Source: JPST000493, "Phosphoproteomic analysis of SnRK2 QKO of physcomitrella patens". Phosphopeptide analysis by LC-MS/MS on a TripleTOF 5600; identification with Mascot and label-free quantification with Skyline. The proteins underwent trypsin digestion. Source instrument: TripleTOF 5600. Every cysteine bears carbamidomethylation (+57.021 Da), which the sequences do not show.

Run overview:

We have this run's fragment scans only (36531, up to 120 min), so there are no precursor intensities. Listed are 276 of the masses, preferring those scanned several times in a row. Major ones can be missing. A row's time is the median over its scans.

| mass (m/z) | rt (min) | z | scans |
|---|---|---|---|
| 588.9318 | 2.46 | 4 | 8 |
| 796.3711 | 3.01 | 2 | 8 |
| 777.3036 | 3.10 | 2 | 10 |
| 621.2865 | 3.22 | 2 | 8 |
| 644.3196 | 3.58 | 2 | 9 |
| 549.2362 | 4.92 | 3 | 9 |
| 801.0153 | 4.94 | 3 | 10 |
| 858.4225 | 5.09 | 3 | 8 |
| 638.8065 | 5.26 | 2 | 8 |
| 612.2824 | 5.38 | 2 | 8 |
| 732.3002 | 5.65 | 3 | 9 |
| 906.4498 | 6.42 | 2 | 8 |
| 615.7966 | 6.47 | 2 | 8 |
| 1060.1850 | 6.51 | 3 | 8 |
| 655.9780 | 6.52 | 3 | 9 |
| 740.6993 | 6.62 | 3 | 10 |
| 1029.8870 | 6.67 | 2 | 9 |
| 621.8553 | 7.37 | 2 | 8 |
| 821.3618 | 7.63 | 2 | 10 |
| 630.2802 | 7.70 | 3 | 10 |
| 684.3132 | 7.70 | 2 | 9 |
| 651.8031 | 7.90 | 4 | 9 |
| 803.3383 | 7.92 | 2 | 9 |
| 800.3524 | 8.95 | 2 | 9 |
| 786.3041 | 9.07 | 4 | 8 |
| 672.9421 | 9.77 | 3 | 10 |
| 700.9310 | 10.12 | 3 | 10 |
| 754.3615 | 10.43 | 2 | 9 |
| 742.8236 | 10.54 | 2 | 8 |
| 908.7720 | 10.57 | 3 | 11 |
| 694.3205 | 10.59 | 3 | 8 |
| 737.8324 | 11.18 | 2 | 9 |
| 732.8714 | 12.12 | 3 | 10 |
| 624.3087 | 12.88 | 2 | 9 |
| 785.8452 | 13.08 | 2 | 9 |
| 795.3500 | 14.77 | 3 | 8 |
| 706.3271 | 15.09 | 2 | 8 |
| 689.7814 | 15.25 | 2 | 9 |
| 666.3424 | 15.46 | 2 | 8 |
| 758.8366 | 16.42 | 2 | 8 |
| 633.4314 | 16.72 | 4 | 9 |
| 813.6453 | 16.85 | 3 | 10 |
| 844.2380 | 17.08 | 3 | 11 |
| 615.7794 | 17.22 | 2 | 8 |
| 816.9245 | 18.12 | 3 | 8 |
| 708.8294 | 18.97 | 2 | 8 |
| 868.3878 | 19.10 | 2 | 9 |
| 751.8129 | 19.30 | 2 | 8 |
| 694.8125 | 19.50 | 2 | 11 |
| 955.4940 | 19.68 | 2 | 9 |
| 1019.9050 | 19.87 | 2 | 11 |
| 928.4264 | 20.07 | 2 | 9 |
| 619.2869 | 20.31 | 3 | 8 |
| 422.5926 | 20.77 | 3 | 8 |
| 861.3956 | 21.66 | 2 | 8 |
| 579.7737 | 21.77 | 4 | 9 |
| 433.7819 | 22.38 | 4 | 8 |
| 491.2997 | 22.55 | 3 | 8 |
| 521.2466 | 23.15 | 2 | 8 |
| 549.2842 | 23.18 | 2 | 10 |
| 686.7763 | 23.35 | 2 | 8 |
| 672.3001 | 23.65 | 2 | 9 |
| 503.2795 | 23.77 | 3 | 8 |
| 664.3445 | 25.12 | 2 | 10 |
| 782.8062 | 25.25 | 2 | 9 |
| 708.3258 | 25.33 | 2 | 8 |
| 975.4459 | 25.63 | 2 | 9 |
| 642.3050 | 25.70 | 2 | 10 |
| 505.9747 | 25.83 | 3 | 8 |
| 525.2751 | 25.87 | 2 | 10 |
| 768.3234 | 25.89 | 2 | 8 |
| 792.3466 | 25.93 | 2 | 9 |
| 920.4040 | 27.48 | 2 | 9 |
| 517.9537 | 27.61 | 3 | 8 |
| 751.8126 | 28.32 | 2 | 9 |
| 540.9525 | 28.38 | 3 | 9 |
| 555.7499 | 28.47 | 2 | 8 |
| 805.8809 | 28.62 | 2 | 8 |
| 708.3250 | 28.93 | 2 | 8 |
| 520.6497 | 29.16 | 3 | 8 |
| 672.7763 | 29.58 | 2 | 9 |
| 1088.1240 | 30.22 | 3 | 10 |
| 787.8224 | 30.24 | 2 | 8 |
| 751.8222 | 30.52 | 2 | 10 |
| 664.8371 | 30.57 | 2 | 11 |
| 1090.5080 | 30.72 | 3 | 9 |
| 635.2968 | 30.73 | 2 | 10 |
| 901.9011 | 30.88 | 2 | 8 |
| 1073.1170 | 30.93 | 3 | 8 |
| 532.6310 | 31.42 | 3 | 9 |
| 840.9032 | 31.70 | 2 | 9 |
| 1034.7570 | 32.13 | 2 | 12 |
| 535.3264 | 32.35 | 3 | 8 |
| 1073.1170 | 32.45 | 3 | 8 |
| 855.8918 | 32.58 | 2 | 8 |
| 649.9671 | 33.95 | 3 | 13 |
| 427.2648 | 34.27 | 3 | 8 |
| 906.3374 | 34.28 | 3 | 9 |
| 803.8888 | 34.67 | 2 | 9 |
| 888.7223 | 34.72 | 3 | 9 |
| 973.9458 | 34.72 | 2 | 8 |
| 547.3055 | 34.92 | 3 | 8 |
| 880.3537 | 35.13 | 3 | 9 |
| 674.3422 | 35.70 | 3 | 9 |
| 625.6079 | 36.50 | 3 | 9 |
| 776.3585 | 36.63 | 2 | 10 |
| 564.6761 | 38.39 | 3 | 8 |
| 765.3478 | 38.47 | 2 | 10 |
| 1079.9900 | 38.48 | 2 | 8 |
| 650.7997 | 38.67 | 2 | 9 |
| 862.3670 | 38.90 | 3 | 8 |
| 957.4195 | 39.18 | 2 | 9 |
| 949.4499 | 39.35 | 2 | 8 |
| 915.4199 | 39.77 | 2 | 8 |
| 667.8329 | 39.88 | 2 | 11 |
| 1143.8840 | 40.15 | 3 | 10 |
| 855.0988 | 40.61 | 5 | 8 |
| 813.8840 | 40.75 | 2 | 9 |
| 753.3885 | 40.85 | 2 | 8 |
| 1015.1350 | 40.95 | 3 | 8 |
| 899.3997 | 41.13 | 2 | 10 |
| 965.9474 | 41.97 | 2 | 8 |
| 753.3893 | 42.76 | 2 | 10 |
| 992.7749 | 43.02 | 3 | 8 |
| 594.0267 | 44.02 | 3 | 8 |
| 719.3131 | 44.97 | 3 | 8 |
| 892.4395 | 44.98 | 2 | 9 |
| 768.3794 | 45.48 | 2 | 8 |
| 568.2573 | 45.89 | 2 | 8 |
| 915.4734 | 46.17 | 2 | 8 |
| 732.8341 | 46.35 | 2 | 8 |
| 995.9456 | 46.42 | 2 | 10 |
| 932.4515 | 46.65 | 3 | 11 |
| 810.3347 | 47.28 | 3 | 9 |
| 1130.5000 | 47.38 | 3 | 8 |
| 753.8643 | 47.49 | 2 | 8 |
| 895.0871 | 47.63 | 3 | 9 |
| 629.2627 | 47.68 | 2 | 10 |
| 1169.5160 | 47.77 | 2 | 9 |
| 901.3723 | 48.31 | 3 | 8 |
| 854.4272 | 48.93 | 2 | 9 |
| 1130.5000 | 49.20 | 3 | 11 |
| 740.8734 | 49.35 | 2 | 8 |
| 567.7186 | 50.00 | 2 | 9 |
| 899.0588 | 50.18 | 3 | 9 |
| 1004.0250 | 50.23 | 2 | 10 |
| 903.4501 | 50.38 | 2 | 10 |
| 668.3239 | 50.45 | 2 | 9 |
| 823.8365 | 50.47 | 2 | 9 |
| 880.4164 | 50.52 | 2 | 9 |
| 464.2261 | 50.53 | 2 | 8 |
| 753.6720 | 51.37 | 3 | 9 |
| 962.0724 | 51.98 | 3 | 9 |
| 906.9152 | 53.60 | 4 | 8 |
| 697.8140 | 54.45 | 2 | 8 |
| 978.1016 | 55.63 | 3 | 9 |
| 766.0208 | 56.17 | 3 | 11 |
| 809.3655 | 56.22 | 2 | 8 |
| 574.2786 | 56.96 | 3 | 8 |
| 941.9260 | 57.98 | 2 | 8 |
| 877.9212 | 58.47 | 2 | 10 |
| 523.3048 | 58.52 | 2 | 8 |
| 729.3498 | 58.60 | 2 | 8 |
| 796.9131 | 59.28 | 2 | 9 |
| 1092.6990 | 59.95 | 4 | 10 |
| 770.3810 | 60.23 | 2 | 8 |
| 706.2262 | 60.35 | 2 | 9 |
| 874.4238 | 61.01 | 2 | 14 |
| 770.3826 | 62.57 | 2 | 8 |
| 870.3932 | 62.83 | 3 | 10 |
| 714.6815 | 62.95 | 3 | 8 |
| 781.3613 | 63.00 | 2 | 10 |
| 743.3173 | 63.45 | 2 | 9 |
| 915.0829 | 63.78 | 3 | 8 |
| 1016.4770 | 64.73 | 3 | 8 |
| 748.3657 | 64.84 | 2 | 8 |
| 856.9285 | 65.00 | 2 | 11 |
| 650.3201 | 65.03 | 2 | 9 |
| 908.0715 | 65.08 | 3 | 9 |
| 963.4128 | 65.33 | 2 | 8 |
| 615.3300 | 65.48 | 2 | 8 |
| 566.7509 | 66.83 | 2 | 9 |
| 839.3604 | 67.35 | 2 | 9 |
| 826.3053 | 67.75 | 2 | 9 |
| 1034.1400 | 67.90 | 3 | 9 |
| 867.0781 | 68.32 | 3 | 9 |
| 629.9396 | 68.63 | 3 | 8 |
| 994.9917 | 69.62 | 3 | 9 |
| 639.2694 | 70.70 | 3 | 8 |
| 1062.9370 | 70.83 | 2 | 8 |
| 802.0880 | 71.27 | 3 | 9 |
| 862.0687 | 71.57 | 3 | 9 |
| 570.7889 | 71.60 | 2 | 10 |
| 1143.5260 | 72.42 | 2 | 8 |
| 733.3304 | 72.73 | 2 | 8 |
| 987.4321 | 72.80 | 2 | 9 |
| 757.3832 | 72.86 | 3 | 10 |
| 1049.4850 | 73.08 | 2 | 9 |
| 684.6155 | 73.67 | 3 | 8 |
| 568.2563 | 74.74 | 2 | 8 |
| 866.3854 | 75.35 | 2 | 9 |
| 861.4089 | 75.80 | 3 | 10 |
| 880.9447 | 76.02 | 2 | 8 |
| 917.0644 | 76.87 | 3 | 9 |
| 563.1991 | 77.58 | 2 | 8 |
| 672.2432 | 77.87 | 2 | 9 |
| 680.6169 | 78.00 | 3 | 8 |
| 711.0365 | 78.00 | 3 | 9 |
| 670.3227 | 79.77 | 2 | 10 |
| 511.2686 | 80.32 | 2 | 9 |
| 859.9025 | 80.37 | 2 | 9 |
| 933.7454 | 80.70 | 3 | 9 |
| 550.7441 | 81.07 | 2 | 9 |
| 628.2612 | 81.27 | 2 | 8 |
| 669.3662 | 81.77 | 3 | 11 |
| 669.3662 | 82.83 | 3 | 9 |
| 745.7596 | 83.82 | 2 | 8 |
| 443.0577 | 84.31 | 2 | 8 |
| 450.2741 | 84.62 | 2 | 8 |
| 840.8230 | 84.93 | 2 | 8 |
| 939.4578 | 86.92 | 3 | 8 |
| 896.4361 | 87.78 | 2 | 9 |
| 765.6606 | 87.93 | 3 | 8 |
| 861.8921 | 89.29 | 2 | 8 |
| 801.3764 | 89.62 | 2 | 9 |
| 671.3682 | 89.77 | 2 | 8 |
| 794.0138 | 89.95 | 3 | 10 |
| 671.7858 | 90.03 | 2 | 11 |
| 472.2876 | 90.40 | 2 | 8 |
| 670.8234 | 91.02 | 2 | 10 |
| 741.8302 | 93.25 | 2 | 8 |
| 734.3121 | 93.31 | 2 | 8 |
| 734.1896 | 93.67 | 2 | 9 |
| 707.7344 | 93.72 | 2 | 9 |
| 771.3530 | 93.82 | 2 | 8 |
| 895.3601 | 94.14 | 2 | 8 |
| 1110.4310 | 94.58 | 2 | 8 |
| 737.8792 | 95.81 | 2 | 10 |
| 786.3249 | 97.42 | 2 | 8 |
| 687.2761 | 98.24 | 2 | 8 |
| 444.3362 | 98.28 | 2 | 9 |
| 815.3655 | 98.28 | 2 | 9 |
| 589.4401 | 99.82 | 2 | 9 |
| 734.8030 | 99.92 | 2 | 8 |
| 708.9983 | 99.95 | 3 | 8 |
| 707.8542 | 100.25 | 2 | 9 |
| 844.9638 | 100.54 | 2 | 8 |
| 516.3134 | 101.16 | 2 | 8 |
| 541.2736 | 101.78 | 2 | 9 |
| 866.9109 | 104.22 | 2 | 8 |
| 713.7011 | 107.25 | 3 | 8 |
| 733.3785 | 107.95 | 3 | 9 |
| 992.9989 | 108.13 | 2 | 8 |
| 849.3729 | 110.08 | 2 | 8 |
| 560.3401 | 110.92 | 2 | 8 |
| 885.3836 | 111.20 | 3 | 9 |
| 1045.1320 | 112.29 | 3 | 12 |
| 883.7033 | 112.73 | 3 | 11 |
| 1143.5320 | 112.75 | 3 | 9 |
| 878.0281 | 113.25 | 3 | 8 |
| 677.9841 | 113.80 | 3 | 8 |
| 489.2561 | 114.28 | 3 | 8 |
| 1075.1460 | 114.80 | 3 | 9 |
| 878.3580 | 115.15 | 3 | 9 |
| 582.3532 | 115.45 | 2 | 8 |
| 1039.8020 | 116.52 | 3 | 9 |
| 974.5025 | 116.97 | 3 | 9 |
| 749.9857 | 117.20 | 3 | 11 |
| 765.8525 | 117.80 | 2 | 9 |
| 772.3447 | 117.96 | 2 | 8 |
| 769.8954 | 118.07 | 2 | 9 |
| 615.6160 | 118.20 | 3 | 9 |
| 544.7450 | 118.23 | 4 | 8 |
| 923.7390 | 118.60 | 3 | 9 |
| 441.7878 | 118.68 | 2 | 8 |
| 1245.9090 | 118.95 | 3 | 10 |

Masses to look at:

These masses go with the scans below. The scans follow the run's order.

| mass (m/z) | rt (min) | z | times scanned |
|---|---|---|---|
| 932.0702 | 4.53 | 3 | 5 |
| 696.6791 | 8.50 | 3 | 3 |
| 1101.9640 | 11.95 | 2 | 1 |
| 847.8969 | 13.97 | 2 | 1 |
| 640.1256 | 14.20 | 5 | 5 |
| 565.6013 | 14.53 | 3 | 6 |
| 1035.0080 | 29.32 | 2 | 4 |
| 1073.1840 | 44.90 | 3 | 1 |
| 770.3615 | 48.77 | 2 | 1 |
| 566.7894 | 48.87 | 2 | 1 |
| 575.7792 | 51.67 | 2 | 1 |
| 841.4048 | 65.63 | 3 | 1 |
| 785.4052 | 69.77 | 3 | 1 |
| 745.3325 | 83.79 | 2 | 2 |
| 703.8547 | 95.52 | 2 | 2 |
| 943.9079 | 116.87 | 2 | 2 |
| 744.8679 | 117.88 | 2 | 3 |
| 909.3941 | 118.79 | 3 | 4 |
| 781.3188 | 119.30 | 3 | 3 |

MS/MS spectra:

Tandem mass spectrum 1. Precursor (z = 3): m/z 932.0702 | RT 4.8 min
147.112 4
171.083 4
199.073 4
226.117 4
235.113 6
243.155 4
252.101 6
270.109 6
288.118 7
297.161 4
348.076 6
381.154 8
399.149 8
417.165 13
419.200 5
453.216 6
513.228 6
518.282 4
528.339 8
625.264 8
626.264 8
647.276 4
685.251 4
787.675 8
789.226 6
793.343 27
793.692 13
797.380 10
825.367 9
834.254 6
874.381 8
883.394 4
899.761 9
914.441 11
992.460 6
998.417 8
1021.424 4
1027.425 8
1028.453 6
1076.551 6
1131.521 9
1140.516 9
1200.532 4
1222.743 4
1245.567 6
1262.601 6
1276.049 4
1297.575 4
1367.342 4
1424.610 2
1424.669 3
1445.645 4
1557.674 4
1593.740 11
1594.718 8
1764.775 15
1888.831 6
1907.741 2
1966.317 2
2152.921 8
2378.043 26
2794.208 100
Possible peptides:
1. EASEPQASS[+79.9663]PHPSTSTSTDLVDEDVK (0.70)
2. EASEPQAS[+79.9663]SPHPSTSTSTDLVDEDVK (0.20)
Fragment matches (best match):
147.112  y1
270.109  b3-H2O
288.118  b3
399.149  b4-H2O
417.165  b4
797.380  y15^2
914.441  y17^2
992.460  y19-H3PO4^2
1140.516  y22-H3PO4^2
1200.532  b12-H3PO4
1297.575  y24^2
1593.740  y15
1764.775  b18-H3PO4
2152.921  y20
2378.043  y22
2794.208  p

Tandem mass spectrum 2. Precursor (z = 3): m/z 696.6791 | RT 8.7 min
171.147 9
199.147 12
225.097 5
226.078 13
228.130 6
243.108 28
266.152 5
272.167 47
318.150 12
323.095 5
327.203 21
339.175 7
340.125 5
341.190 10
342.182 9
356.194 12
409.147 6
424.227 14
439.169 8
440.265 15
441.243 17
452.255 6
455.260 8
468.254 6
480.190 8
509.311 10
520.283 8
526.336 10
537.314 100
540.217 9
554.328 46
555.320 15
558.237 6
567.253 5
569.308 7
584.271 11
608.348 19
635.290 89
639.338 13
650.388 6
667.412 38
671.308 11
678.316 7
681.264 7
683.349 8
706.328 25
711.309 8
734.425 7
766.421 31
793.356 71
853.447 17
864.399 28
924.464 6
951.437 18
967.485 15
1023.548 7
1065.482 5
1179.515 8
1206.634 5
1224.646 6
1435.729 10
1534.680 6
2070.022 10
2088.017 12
Possible peptides:
1. VVQNIINQNNSASAPVS[+79.9663]PR (0.99)
Fragment matches:
171.147  a2
199.147  b2
243.108  internal QN
272.167  y2
318.150  y5^2
327.203  b3
341.190  y3-H3PO4
356.194  internal QNI
424.227  b4-NH3
439.169  y3
440.265  y4-H3PO4
441.243  b4
455.260  internal VQNI
526.336  a5
537.314  y5-H3PO4
554.328  b5
608.348  y6-H3PO4
635.290  y5
650.388  b6-NH3
667.412  b6
706.328  y6
711.309  y13^2
766.421  y8-H3PO4
793.356  y7
853.447  y9-H3PO4
864.399  y8
951.437  y9
967.485  y10-H3PO4
1023.548  b9
1065.482  y10
1179.515  y11
1206.634  b11-H2O
1224.646  b11
1435.729  b14-H2O
1534.680  y14
2088.017  p

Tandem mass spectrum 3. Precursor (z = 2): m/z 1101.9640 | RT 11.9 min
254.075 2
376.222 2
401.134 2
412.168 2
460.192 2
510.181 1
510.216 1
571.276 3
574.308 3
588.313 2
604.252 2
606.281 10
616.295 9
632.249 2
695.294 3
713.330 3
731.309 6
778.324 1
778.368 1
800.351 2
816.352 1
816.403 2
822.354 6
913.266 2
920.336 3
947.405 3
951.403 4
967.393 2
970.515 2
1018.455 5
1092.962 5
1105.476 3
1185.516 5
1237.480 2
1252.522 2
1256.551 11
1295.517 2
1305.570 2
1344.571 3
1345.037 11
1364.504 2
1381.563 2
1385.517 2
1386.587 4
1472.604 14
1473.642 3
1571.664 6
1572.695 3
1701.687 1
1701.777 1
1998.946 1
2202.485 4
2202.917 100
Possible peptides:
1. GGVSSDEVSEASFESESTNER (0.90)
Fragment matches:
604.252  a7
606.281  y5
632.249  b7
731.309  b8
800.351  b9-H2O
822.354  y7
947.405  b10
951.403  y8
1092.962  p-H2O^2
1105.476  b12
1185.516  y10
1252.522  b13
1256.551  y11
1381.563  b14
1472.604  y13
1571.664  y14
2202.917  p

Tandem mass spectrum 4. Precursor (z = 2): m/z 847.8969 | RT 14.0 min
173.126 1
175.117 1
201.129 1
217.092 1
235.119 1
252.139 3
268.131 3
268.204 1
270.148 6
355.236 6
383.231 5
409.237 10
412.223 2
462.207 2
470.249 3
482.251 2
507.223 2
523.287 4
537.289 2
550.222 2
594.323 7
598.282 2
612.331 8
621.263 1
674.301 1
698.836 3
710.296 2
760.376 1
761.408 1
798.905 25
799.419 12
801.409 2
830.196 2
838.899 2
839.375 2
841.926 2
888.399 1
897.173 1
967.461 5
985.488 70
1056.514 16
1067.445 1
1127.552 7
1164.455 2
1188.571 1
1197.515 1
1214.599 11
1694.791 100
Possible peptides:
1. S[+79.9663]ISLSAAPSTYQPHR (0.75)
2. SIS[+79.9663]LSAAPSTYQPHR (0.25)
Fragment matches (best match):
175.117  y1
235.119  internal PH
270.148  b3-H3PO4
383.231  b4-H3PO4
409.237  y3
537.289  y4
550.222  b5-H2O
612.331  b7-H3PO4
621.263  b6-H2O
798.905  p-H3PO4^2
801.409  y6
838.899  p-H2O^2
839.375  p-NH3^2
967.461  y8-H2O
985.488  y8
1056.514  y9
1127.552  y10
1188.571  b12-H3PO4
1214.599  y11
1694.791  p

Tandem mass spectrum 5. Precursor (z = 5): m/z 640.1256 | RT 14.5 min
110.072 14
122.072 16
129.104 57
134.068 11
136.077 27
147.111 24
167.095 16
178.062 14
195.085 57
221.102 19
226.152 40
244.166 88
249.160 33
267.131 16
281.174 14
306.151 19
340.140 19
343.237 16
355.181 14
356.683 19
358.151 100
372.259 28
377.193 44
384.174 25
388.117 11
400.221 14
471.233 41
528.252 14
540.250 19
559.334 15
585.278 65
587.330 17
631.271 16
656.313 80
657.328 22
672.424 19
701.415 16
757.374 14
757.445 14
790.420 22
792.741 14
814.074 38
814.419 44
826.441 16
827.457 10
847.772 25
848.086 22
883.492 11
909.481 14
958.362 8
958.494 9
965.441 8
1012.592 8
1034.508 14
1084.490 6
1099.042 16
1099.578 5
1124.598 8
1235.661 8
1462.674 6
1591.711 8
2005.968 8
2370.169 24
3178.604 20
Possible peptides: no peptide assigned

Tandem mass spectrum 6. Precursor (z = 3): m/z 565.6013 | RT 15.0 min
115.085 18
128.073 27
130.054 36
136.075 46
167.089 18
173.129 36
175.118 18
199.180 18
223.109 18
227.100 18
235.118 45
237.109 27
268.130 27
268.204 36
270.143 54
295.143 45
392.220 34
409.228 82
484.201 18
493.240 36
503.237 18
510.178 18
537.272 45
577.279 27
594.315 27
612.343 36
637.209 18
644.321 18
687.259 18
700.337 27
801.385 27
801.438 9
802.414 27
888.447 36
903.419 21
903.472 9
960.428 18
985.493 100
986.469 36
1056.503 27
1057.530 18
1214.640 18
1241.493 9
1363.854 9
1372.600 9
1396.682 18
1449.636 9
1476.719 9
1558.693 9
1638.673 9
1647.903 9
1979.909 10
Possible peptides:
1. SIS[+79.9663]LSAAPSTYQPHR (0.50)
2. S[+79.9663]ISLSAAPSTYQPHR (0.45)
Fragment matches (best match):
136.075  Imm-Y
173.129  a2
175.118  y1
270.143  b3-H3PO4
409.228  y3
493.240  y8^2
612.343  b7-H3PO4
700.337  y5
801.385  y6
888.447  y7
985.493  y8
1056.503  y9
1396.682  y13-H3PO4

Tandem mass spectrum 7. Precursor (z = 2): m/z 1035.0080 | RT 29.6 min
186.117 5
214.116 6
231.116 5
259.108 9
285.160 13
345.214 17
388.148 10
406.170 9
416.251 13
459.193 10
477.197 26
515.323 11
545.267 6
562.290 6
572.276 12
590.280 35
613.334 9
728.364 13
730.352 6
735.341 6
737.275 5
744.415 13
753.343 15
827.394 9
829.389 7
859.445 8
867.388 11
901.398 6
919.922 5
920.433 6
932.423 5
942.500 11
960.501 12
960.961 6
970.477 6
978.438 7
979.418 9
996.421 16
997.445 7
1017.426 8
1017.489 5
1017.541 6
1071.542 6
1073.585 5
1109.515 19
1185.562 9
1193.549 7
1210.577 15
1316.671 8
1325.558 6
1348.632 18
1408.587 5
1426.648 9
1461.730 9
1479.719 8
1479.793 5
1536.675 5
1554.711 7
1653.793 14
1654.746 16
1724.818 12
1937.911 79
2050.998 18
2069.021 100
Possible peptides:
1. EFEAIYNELTDTQVANVI (0.99)
Fragment matches:
259.108  b2-H2O
345.214  y3
388.148  b3-H2O
416.251  y4
459.193  b4-H2O
477.197  b4
515.323  y5
562.290  a5
572.276  b5-H2O
590.280  b5
735.341  b6-H2O
744.415  y7
753.343  b6
859.445  y8
867.388  b7
942.500  y9-H2O
960.501  y9
978.438  b8-H2O
979.418  b8-NH3
996.421  b8
1073.585  y10
1109.515  b9
1193.549  b10-NH3
1210.577  b10
1316.671  y12
1426.648  b12
1461.730  y13-H2O
1479.719  y13
1536.675  b13-H2O
1554.711  b13
1653.793  b14
1724.818  b15
1937.911  b17
2069.021  p

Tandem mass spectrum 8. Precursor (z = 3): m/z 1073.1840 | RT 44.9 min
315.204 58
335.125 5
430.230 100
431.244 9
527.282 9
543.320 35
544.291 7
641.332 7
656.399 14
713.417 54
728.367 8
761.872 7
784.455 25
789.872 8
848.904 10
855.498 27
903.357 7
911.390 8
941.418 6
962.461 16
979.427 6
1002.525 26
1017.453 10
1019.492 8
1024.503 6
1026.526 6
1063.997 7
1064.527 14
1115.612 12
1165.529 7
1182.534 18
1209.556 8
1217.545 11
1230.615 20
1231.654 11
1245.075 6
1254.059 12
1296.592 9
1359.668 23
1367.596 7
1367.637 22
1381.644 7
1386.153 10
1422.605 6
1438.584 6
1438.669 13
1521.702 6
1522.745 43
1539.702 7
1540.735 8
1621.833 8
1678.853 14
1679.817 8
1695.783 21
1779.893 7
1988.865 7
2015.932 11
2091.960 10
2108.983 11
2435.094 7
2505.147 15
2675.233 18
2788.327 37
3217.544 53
Possible peptides:
1. VLANENSSFGYNAATGVYEDLM[+15.9949]AAGIIDPAK (0.99)
Fragment matches:
315.204  y3
430.230  y4
527.282  b5
543.320  y5
641.332  b6
656.399  y6
713.417  y7
728.367  b7
761.872  y14^2
784.455  y8
855.498  y9
962.461  b9
1002.525  y10
1019.492  b10
1115.612  y11
1165.529  b11-NH3
1182.534  b11
1296.592  b12
1359.668  y13
1367.637  b13
1438.669  b14
1521.702  b15-H2O
1522.745  y14
1539.702  b15
1621.833  y15
1678.853  y16
1695.783  b17
1779.893  y17
2505.147  b24
2675.233  b26
2788.327  b27
3217.544  p

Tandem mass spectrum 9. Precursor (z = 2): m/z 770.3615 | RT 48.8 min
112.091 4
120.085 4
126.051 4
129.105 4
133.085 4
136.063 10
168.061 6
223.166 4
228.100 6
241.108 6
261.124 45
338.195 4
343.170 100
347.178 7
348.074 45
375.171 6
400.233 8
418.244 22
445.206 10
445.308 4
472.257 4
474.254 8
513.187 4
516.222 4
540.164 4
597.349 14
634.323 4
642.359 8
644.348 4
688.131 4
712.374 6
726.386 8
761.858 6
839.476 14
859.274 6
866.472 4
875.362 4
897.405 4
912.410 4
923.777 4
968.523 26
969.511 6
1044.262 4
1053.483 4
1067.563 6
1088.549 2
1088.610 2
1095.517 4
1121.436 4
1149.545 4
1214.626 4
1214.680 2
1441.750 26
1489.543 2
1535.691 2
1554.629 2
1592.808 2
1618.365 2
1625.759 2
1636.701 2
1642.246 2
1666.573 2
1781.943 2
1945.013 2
Possible peptides:
1. S[+79.9663]ASFVELEAHTIR (0.85)
2. SAS[+79.9663]FVELEAHTIR (0.15)
Fragment matches (best match):
228.100  b3-H3PO4
375.171  b4-H3PO4
597.349  y5
634.323  b12-H3PO4^2
726.386  y6
761.858  p-NH3^2
839.476  y7
968.523  y8
1053.483  b10-H3PO4

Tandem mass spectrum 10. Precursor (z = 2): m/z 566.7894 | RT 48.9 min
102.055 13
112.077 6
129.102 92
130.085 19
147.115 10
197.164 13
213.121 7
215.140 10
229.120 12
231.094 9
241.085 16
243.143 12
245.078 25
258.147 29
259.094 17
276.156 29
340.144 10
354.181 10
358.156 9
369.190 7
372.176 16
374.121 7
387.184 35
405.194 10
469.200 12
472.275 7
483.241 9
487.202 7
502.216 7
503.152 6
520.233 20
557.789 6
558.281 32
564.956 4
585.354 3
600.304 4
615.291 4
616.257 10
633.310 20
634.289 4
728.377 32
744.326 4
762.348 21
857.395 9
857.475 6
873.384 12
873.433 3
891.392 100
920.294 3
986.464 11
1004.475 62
Possible peptides:
1. KIEEIDEEK (0.99)
Fragment matches:
102.055  Imm-E
129.102  y1-H2O
130.085  y1-NH3
147.115  y1
229.120  internal ID
245.078  internal DE
258.147  y2-H2O
259.094  internal EE
276.156  y2
372.176  internal IEE
374.121  internal DEE
387.184  y3-H2O
405.194  y3
483.241  b4-NH3
487.202  internal EEID
502.216  y4-H2O
520.233  y4
557.789  p-H2O^2
558.281  p-NH3^2
615.291  y5-H2O
633.310  y5
728.377  b6
762.348  y6
873.384  y7-H2O
891.392  y7
986.464  b8
1004.475  y8

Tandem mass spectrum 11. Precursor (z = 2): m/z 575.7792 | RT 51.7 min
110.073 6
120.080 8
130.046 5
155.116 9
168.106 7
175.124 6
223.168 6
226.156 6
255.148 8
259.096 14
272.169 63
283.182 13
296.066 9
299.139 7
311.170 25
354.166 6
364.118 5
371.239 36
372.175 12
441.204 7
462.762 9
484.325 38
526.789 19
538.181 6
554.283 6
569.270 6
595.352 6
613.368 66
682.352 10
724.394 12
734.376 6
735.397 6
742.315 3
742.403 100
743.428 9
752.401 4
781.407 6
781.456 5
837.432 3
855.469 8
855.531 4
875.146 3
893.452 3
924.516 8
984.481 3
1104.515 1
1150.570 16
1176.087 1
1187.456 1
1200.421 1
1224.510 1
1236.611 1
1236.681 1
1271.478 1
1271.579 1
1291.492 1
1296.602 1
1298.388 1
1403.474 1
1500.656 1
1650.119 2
Possible peptides:
1. GAS[+79.9663]IEELVPR (0.99)
Fragment matches:
255.148  y2-NH3
272.169  y2
296.066  b3
311.170  b4-H3PO4
354.166  internal IEE-H2O
371.239  y3
372.175  internal IEE
462.762  y8-H3PO4^2
484.325  y4
526.789  p-H3PO4^2
538.181  b5
595.352  y5-H2O
613.368  y5
682.352  b7-H3PO4
724.394  y6-H2O
742.403  y6
781.407  b8-H3PO4
924.516  y8-H3PO4

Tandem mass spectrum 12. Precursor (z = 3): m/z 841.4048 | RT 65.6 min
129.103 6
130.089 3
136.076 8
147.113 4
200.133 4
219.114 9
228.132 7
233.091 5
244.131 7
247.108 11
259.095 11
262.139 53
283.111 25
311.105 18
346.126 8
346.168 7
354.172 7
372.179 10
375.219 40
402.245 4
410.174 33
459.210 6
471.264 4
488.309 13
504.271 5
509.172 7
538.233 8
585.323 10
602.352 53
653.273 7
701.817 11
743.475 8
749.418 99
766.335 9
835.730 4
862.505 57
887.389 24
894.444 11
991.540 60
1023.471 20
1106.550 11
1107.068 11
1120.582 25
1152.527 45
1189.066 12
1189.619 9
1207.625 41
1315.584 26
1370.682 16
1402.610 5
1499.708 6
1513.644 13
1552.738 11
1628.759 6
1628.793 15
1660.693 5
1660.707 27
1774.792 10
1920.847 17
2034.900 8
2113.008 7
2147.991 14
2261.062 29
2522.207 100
Possible peptides:
1. M[+15.9949]YVQDKIEEYSEELFNLLDK (0.99)
Fragment matches:
129.103  y1-H2O
136.076  Imm-Y
147.113  y1
228.132  internal VQ
244.131  y2-H2O
247.108  b2-CH4SO
262.139  y2
283.111  a2
311.105  b2
346.126  internal SEE
372.179  internal IEE
375.219  y3
410.174  b3
459.210  internal SEEL
488.309  y4
538.233  b4
585.323  y5-NH3
602.352  y5
653.273  b5
701.817  b11^2
749.418  y6
766.335  b12^2
835.730  p-NH3^3
862.505  y7
887.389  b14^2
894.444  b7
991.540  y8
1023.471  b8
1106.550  y18^2
1120.582  y9
1152.527  b9
1189.619  y10-H2O
1207.625  y10
1315.584  b10
1370.682  y11
1402.610  b11
1499.708  y12
1513.644  b12-H2O
1628.759  y13
1660.707  b13
1920.847  b15
2034.900  b16
2113.008  y17
2147.991  b17
2261.062  b18
2522.207  p

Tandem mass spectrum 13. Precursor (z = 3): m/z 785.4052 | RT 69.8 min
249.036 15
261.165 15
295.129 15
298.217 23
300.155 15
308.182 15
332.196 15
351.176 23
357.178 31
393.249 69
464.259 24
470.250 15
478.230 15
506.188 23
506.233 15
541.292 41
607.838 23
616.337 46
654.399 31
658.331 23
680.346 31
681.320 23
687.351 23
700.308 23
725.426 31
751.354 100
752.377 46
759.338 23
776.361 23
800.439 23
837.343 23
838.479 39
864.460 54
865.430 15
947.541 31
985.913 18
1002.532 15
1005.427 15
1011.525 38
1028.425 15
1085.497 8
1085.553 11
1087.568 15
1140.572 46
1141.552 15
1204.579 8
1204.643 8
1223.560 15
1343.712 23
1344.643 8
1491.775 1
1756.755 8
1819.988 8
Possible peptides:
1. ALLQDIAIM[+15.9949]TGAEFIATDLGM[+15.9949]K (0.90)
Fragment matches:
298.217  b3
351.176  y3
357.178  internal LQD
464.259  y4
541.292  b5
616.337  y6-CH4SO
654.399  b6
680.346  y6
725.426  b7
864.460  y8
1011.525  y9
1085.553  y20^2
1140.572  y10
1343.712  b13

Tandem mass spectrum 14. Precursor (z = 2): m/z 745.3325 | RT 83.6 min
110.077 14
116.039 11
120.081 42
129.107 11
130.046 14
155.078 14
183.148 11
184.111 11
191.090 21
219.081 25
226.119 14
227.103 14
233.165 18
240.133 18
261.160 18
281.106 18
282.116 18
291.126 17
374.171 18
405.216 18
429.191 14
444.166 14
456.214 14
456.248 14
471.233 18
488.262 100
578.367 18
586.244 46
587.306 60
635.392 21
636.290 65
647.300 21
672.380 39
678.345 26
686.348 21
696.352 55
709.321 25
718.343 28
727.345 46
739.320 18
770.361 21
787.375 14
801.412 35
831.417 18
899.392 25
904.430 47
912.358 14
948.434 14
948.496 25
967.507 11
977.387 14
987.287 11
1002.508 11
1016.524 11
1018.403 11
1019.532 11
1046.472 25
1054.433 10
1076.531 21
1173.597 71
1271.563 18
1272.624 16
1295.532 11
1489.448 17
Possible peptides:
1. M[+15.9949]APGAFEALPS[+79.9663]FR (0.99)
Fragment matches:
120.081  Imm-F
219.081  b2
226.119  internal APG
488.262  y4-H3PO4
586.244  y4
587.306  y11-H3PO4^2
636.290  y11^2
672.380  y6-H3PO4
696.352  p-H3PO4^2
727.345  b8-CH4SO
770.361  y6
801.412  y7-H3PO4
899.392  y7
904.430  b9
948.496  y8-H3PO4
1019.532  y9-H3PO4
1046.472  y8
1076.531  y10-H3PO4
1173.597  y11-H3PO4
1271.563  y11

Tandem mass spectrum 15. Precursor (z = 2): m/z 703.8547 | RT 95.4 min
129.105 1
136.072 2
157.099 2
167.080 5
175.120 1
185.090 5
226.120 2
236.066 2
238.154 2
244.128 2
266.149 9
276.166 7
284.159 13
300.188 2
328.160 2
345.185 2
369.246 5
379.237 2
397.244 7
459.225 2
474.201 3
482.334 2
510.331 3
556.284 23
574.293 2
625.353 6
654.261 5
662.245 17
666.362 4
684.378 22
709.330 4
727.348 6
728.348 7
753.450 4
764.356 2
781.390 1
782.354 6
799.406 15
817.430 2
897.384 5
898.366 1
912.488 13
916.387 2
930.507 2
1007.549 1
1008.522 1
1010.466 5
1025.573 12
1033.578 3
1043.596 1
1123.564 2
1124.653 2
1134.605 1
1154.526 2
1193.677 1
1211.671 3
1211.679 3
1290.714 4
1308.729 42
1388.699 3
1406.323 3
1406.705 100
Possible peptides:
1. PSVLLDKPNS[+79.9663]TR (0.98)
Fragment matches:
157.099  a2
167.080  b2-H2O
175.120  y1
185.090  b2
244.128  internal DK
266.149  b3-H2O
276.166  y2
284.159  b3
345.185  y3-H3PO4
379.237  b4-H2O
397.244  b4
459.225  y4-H3PO4
482.334  a5
510.331  b5
556.284  y5-H3PO4
625.353  b6
654.261  y5
684.378  y6-H3PO4
753.450  b7
764.356  y6-H2O
782.354  y6
799.406  y7-H3PO4
897.384  y7
912.488  y8-H3PO4
1010.466  y8
1025.573  y9-H3PO4
1033.578  b10-H3PO4
1123.564  y9
1124.653  y10-H3PO4
1134.605  b11-H3PO4
1211.671  y11-H3PO4
1406.705  p

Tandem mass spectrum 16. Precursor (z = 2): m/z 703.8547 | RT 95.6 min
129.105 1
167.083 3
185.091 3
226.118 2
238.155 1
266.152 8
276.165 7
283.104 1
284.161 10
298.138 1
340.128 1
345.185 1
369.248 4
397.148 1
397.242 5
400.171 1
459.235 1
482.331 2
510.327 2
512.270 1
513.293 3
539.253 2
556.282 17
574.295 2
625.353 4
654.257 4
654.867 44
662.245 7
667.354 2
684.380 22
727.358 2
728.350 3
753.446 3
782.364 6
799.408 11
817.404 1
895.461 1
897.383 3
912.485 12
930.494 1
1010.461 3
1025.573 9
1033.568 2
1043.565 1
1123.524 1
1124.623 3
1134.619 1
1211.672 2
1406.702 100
Same precursor as scan 15 and at about the same time. Recurring here: that scan's b4, b5, b6, b7, y2, y5, y7 and y8.
Possible peptides:
1. PSVLLDKPNS[+79.9663]TR (0.98)
Fragment matches:
167.083  b2-H2O
185.091  b2
266.152  b3-H2O
276.165  y2
284.161  b3
345.185  y3-H3PO4
369.248  a4
397.242  b4
482.331  a5
510.327  b5
513.293  y9-H3PO4^2
556.282  y5-H3PO4
625.353  b6
654.257  y5
654.867  p-H3PO4^2
684.380  y6-H3PO4
753.446  b7
799.408  y7-H3PO4
897.383  y7
912.485  y8-H3PO4
1010.461  y8
1025.573  y9-H3PO4
1033.568  b10-H3PO4
1134.619  b11-H3PO4
1211.672  y11-H3PO4
1406.702  p

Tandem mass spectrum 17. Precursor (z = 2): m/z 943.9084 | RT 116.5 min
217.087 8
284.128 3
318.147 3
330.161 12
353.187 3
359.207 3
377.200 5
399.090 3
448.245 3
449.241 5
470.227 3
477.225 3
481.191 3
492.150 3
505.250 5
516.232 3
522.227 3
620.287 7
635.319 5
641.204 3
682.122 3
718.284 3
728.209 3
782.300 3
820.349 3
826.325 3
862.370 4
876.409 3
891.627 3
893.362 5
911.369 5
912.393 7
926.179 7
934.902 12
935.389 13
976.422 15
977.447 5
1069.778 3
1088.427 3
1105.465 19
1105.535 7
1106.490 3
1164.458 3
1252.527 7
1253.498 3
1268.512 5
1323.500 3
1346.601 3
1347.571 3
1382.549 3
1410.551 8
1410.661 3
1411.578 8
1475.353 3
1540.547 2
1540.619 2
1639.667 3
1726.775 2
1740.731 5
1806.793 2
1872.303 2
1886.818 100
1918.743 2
Possible peptides:
1. TDIFSAM[+15.9949]EGGNQDGAETK (0.99)
Fragment matches:
330.161  b3
377.200  y3
448.245  y4
477.225  b4
505.250  y5
620.287  y6
862.370  y8
893.362  b8-H2O
911.369  b8
934.902  p-H2O^2
935.389  p-NH3^2
976.422  y10
1088.427  y11-NH3
1105.465  y11
1252.527  y12
1382.549  b13
1410.551  y14
1540.619  y15-NH3
1639.667  b16
1740.731  b17

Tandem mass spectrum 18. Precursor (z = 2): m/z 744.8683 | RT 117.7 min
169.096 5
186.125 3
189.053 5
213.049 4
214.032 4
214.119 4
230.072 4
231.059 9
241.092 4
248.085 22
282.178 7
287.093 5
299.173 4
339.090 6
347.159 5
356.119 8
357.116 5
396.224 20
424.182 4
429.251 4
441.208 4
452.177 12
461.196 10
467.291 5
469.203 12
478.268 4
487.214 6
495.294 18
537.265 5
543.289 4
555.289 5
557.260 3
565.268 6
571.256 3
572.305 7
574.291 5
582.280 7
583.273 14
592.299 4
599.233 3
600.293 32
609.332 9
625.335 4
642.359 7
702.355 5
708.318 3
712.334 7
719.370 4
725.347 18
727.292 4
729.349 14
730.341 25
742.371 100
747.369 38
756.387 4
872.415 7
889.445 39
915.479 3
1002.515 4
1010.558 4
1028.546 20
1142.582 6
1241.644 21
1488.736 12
Possible peptides: no peptide assigned

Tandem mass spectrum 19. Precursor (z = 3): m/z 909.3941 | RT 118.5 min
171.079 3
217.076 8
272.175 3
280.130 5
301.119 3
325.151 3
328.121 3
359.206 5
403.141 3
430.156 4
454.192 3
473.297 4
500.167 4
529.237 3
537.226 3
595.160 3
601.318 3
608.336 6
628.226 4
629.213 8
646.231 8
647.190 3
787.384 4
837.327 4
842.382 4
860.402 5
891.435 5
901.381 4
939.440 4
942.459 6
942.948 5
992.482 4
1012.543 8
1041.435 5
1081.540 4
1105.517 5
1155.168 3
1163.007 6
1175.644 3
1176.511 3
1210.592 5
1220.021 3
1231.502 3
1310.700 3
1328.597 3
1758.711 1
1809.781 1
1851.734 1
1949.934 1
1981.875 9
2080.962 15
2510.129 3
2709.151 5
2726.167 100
Possible peptides:
1. SEADNEVNETTEVES[+79.9663]PKGEEISPR (0.85)
Fragment matches:
272.175  y2
359.206  y3
403.141  b4
430.156  internal EADN
500.167  b5-NH3
628.226  b6-H2O
629.213  b6-NH3
646.231  b6
787.384  y7
942.459  y17-H3PO4^2
1012.543  y9
1105.517  y19^2
1210.592  y11-H3PO4
1220.021  y21^2
1981.875  y17
2080.962  y18
2510.129  y22
2726.167  p

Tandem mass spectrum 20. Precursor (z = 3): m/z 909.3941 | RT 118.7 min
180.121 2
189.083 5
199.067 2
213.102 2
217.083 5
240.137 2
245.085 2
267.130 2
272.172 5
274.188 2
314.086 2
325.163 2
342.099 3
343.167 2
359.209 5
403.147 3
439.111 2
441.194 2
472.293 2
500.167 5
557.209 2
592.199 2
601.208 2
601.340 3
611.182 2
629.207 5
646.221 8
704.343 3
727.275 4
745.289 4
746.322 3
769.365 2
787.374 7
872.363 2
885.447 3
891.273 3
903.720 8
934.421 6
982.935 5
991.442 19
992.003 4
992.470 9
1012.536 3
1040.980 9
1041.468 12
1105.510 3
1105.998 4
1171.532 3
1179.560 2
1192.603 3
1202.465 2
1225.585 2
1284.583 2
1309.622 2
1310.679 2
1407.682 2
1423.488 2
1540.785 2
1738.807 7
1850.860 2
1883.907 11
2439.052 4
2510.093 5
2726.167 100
Same precursor as scan 19 and at about the same time. The peaks in common include scan 19's b4, b6, y2, y3, y9, y19^2 and y22.
Possible peptides:
1. SEADNEVNETTEVES[+79.9663]PKGEEISPR (0.98)
Fragment matches:
189.083  a2
217.083  b2
272.172  y2
359.209  y3
403.147  b4
472.293  y4
500.167  b5-NH3
601.340  y5
629.207  b6-NH3
646.221  b6
704.343  y12^2
727.275  b7-H2O
745.289  b7
885.447  y16-H3PO4^2
903.720  p-NH3^3
934.421  y16^2
982.935  y17-NH3^2
991.442  y17^2
992.003  y18-H3PO4^2
1012.536  y9
1040.980  y18^2
1105.510  y19^2
1179.560  y10
1738.807  y15
1883.907  y17-H3PO4
2439.052  y21
2510.093  y22
2726.167  p

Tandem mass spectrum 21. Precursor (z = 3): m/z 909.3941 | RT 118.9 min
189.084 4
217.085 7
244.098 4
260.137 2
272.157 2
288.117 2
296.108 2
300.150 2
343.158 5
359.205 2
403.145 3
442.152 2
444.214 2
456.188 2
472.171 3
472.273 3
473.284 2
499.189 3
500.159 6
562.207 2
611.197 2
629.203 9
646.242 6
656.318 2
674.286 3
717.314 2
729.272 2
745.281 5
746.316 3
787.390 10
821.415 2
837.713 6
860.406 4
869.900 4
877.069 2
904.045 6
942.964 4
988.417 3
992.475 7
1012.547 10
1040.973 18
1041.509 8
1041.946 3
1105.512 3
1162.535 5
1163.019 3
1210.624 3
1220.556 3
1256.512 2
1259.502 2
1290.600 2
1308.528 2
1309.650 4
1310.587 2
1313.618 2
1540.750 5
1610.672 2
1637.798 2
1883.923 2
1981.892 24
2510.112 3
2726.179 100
The same precursor as scan 19 and at about the same time. Recurring here: scan 19's b4, b6, y3, y7, y9, y17, y19^2 and y22.
Possible peptides:
1. SEADNEVNETTEVES[+79.9663]PKGEEISPR (0.90)
Fragment matches:
189.084  a2
217.085  b2
288.117  b3
359.205  y3
403.145  b4
444.214  internal VNET
499.189  b5-H2O
500.159  b5-NH3
629.203  b6-NH3
646.242  b6
787.390  y7
869.900  y15^2
1012.547  y9
1040.973  y18^2
1105.512  y19^2
1162.535  y20^2
1210.624  y11-H3PO4
1290.600  y11-H2O
1309.650  y12-H3PO4
1883.923  y17-H3PO4
1981.892  y17
2510.112  y22
2726.179  p

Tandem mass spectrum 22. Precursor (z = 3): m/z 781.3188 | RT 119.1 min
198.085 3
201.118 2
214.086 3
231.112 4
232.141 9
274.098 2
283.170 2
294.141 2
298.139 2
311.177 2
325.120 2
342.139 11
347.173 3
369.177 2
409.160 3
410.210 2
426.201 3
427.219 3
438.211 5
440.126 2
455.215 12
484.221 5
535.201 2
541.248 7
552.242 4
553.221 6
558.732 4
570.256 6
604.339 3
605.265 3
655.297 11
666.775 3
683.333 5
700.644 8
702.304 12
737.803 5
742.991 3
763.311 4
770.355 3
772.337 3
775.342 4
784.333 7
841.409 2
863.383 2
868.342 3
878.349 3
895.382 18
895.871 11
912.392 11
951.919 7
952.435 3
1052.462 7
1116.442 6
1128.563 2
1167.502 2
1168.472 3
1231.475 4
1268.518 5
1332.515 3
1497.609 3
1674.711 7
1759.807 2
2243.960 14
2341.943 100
Possible peptides:
1. SGS[+79.9663]QLDLSAATDGM[+15.9949]QENGHDGR (0.60)
2. S[+79.9663]GSQLDLSAATDGM[+15.9949]QENGHDGR (0.40)
Fragment matches (best match):
214.086  b3-H3PO4
232.141  y2
342.139  b4-H3PO4
347.173  y3
440.126  b4
484.221  y4
535.201  b5-H2O
541.248  y5
558.732  y10^2
570.256  b6-H3PO4
655.297  y6
666.775  y12^2
683.333  b7-H3PO4
737.803  y14^2
763.311  b7-H2O
770.355  b8-H3PO4
784.333  y7
841.409  b9-H3PO4
868.342  b8
895.382  y17^2
912.392  y8
951.919  y18^2
1116.442  y10
1231.475  y11
1268.518  y12-CH4SO
1332.515  y12
1674.711  y16
2341.943  p

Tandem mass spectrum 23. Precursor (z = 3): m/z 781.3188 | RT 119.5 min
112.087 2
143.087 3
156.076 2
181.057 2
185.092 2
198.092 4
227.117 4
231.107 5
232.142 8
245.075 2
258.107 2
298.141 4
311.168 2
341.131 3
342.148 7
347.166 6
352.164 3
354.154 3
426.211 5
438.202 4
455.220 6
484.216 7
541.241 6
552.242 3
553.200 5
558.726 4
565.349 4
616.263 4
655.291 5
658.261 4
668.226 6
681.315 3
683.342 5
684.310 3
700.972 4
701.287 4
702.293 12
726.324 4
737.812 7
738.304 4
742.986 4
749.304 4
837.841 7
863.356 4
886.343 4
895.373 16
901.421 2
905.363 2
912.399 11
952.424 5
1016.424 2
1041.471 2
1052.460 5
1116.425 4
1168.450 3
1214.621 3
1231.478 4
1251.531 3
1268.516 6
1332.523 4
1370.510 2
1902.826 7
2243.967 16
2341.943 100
Possible peptides:
1. S[+79.9663]GSQLDLSAATDGM[+15.9949]QENGHDGR (0.50)
2. SGS[+79.9663]QLDLSAATDGM[+15.9949]QENGHDGR (0.50)
Fragment matches (best match):
112.087  Imm-R-NH3
232.142  y2
342.148  b4-H3PO4
347.166  y3
455.220  b5-H3PO4
541.241  y5
553.200  b5
558.726  y10^2
655.291  y6
658.261  y12-NH3^2
668.226  b6
683.342  b7-H3PO4
702.293  y13^2
737.812  y14^2
895.373  y17^2
912.399  y8
1231.478  y11
1268.516  y12-CH4SO
1332.523  y12
1902.826  y18
2341.943  p

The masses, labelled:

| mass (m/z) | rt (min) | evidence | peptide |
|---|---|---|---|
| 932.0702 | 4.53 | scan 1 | EASEPQASS[+79.9663]PHPSTSTSTDLVDEDVK (site uncertain) |
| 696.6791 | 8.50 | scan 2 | VVQNIINQNNSASAPVS[+79.9663]PR |
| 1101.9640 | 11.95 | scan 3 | GGVSSDEVSEASFESESTNER |
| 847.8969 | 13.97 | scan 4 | S[+79.9663]ISLSAAPSTYQPHR (site uncertain) |
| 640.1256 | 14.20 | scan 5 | no label |
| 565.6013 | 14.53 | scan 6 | SIS[+79.9663]LSAAPSTYQPHR (site uncertain) |
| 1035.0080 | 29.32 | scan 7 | EFEAIYNELTDTQVANVI |
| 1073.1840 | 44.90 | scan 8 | VLANENSSFGYNAATGVYEDLM[+15.9949]AAGIIDPAK |
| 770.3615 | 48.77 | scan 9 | S[+79.9663]ASFVELEAHTIR (site uncertain) |
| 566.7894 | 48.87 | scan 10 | KIEEIDEEK |
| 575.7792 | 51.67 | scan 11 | GAS[+79.9663]IEELVPR |
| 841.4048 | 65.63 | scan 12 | M[+15.9949]YVQDKIEEYSEELFNLLDK |
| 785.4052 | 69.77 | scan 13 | ALLQDIAIM[+15.9949]TGAEFIATDLGM[+15.9949]K |
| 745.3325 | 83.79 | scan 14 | M[+15.9949]APGAFEALPS[+79.9663]FR |
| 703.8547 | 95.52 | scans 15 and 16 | PSVLLDKPNS[+79.9663]TR |
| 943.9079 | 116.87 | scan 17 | TDIFSAM[+15.9949]EGGNQDGAETK |
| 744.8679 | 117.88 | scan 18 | no label |
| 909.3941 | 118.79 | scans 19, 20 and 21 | SEADNEVNETTEVES[+79.9663]PKGEEISPR |
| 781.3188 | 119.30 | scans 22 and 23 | SGS[+79.9663]QLDLSAATDGM[+15.9949]QENGHDGR (site uncertain) |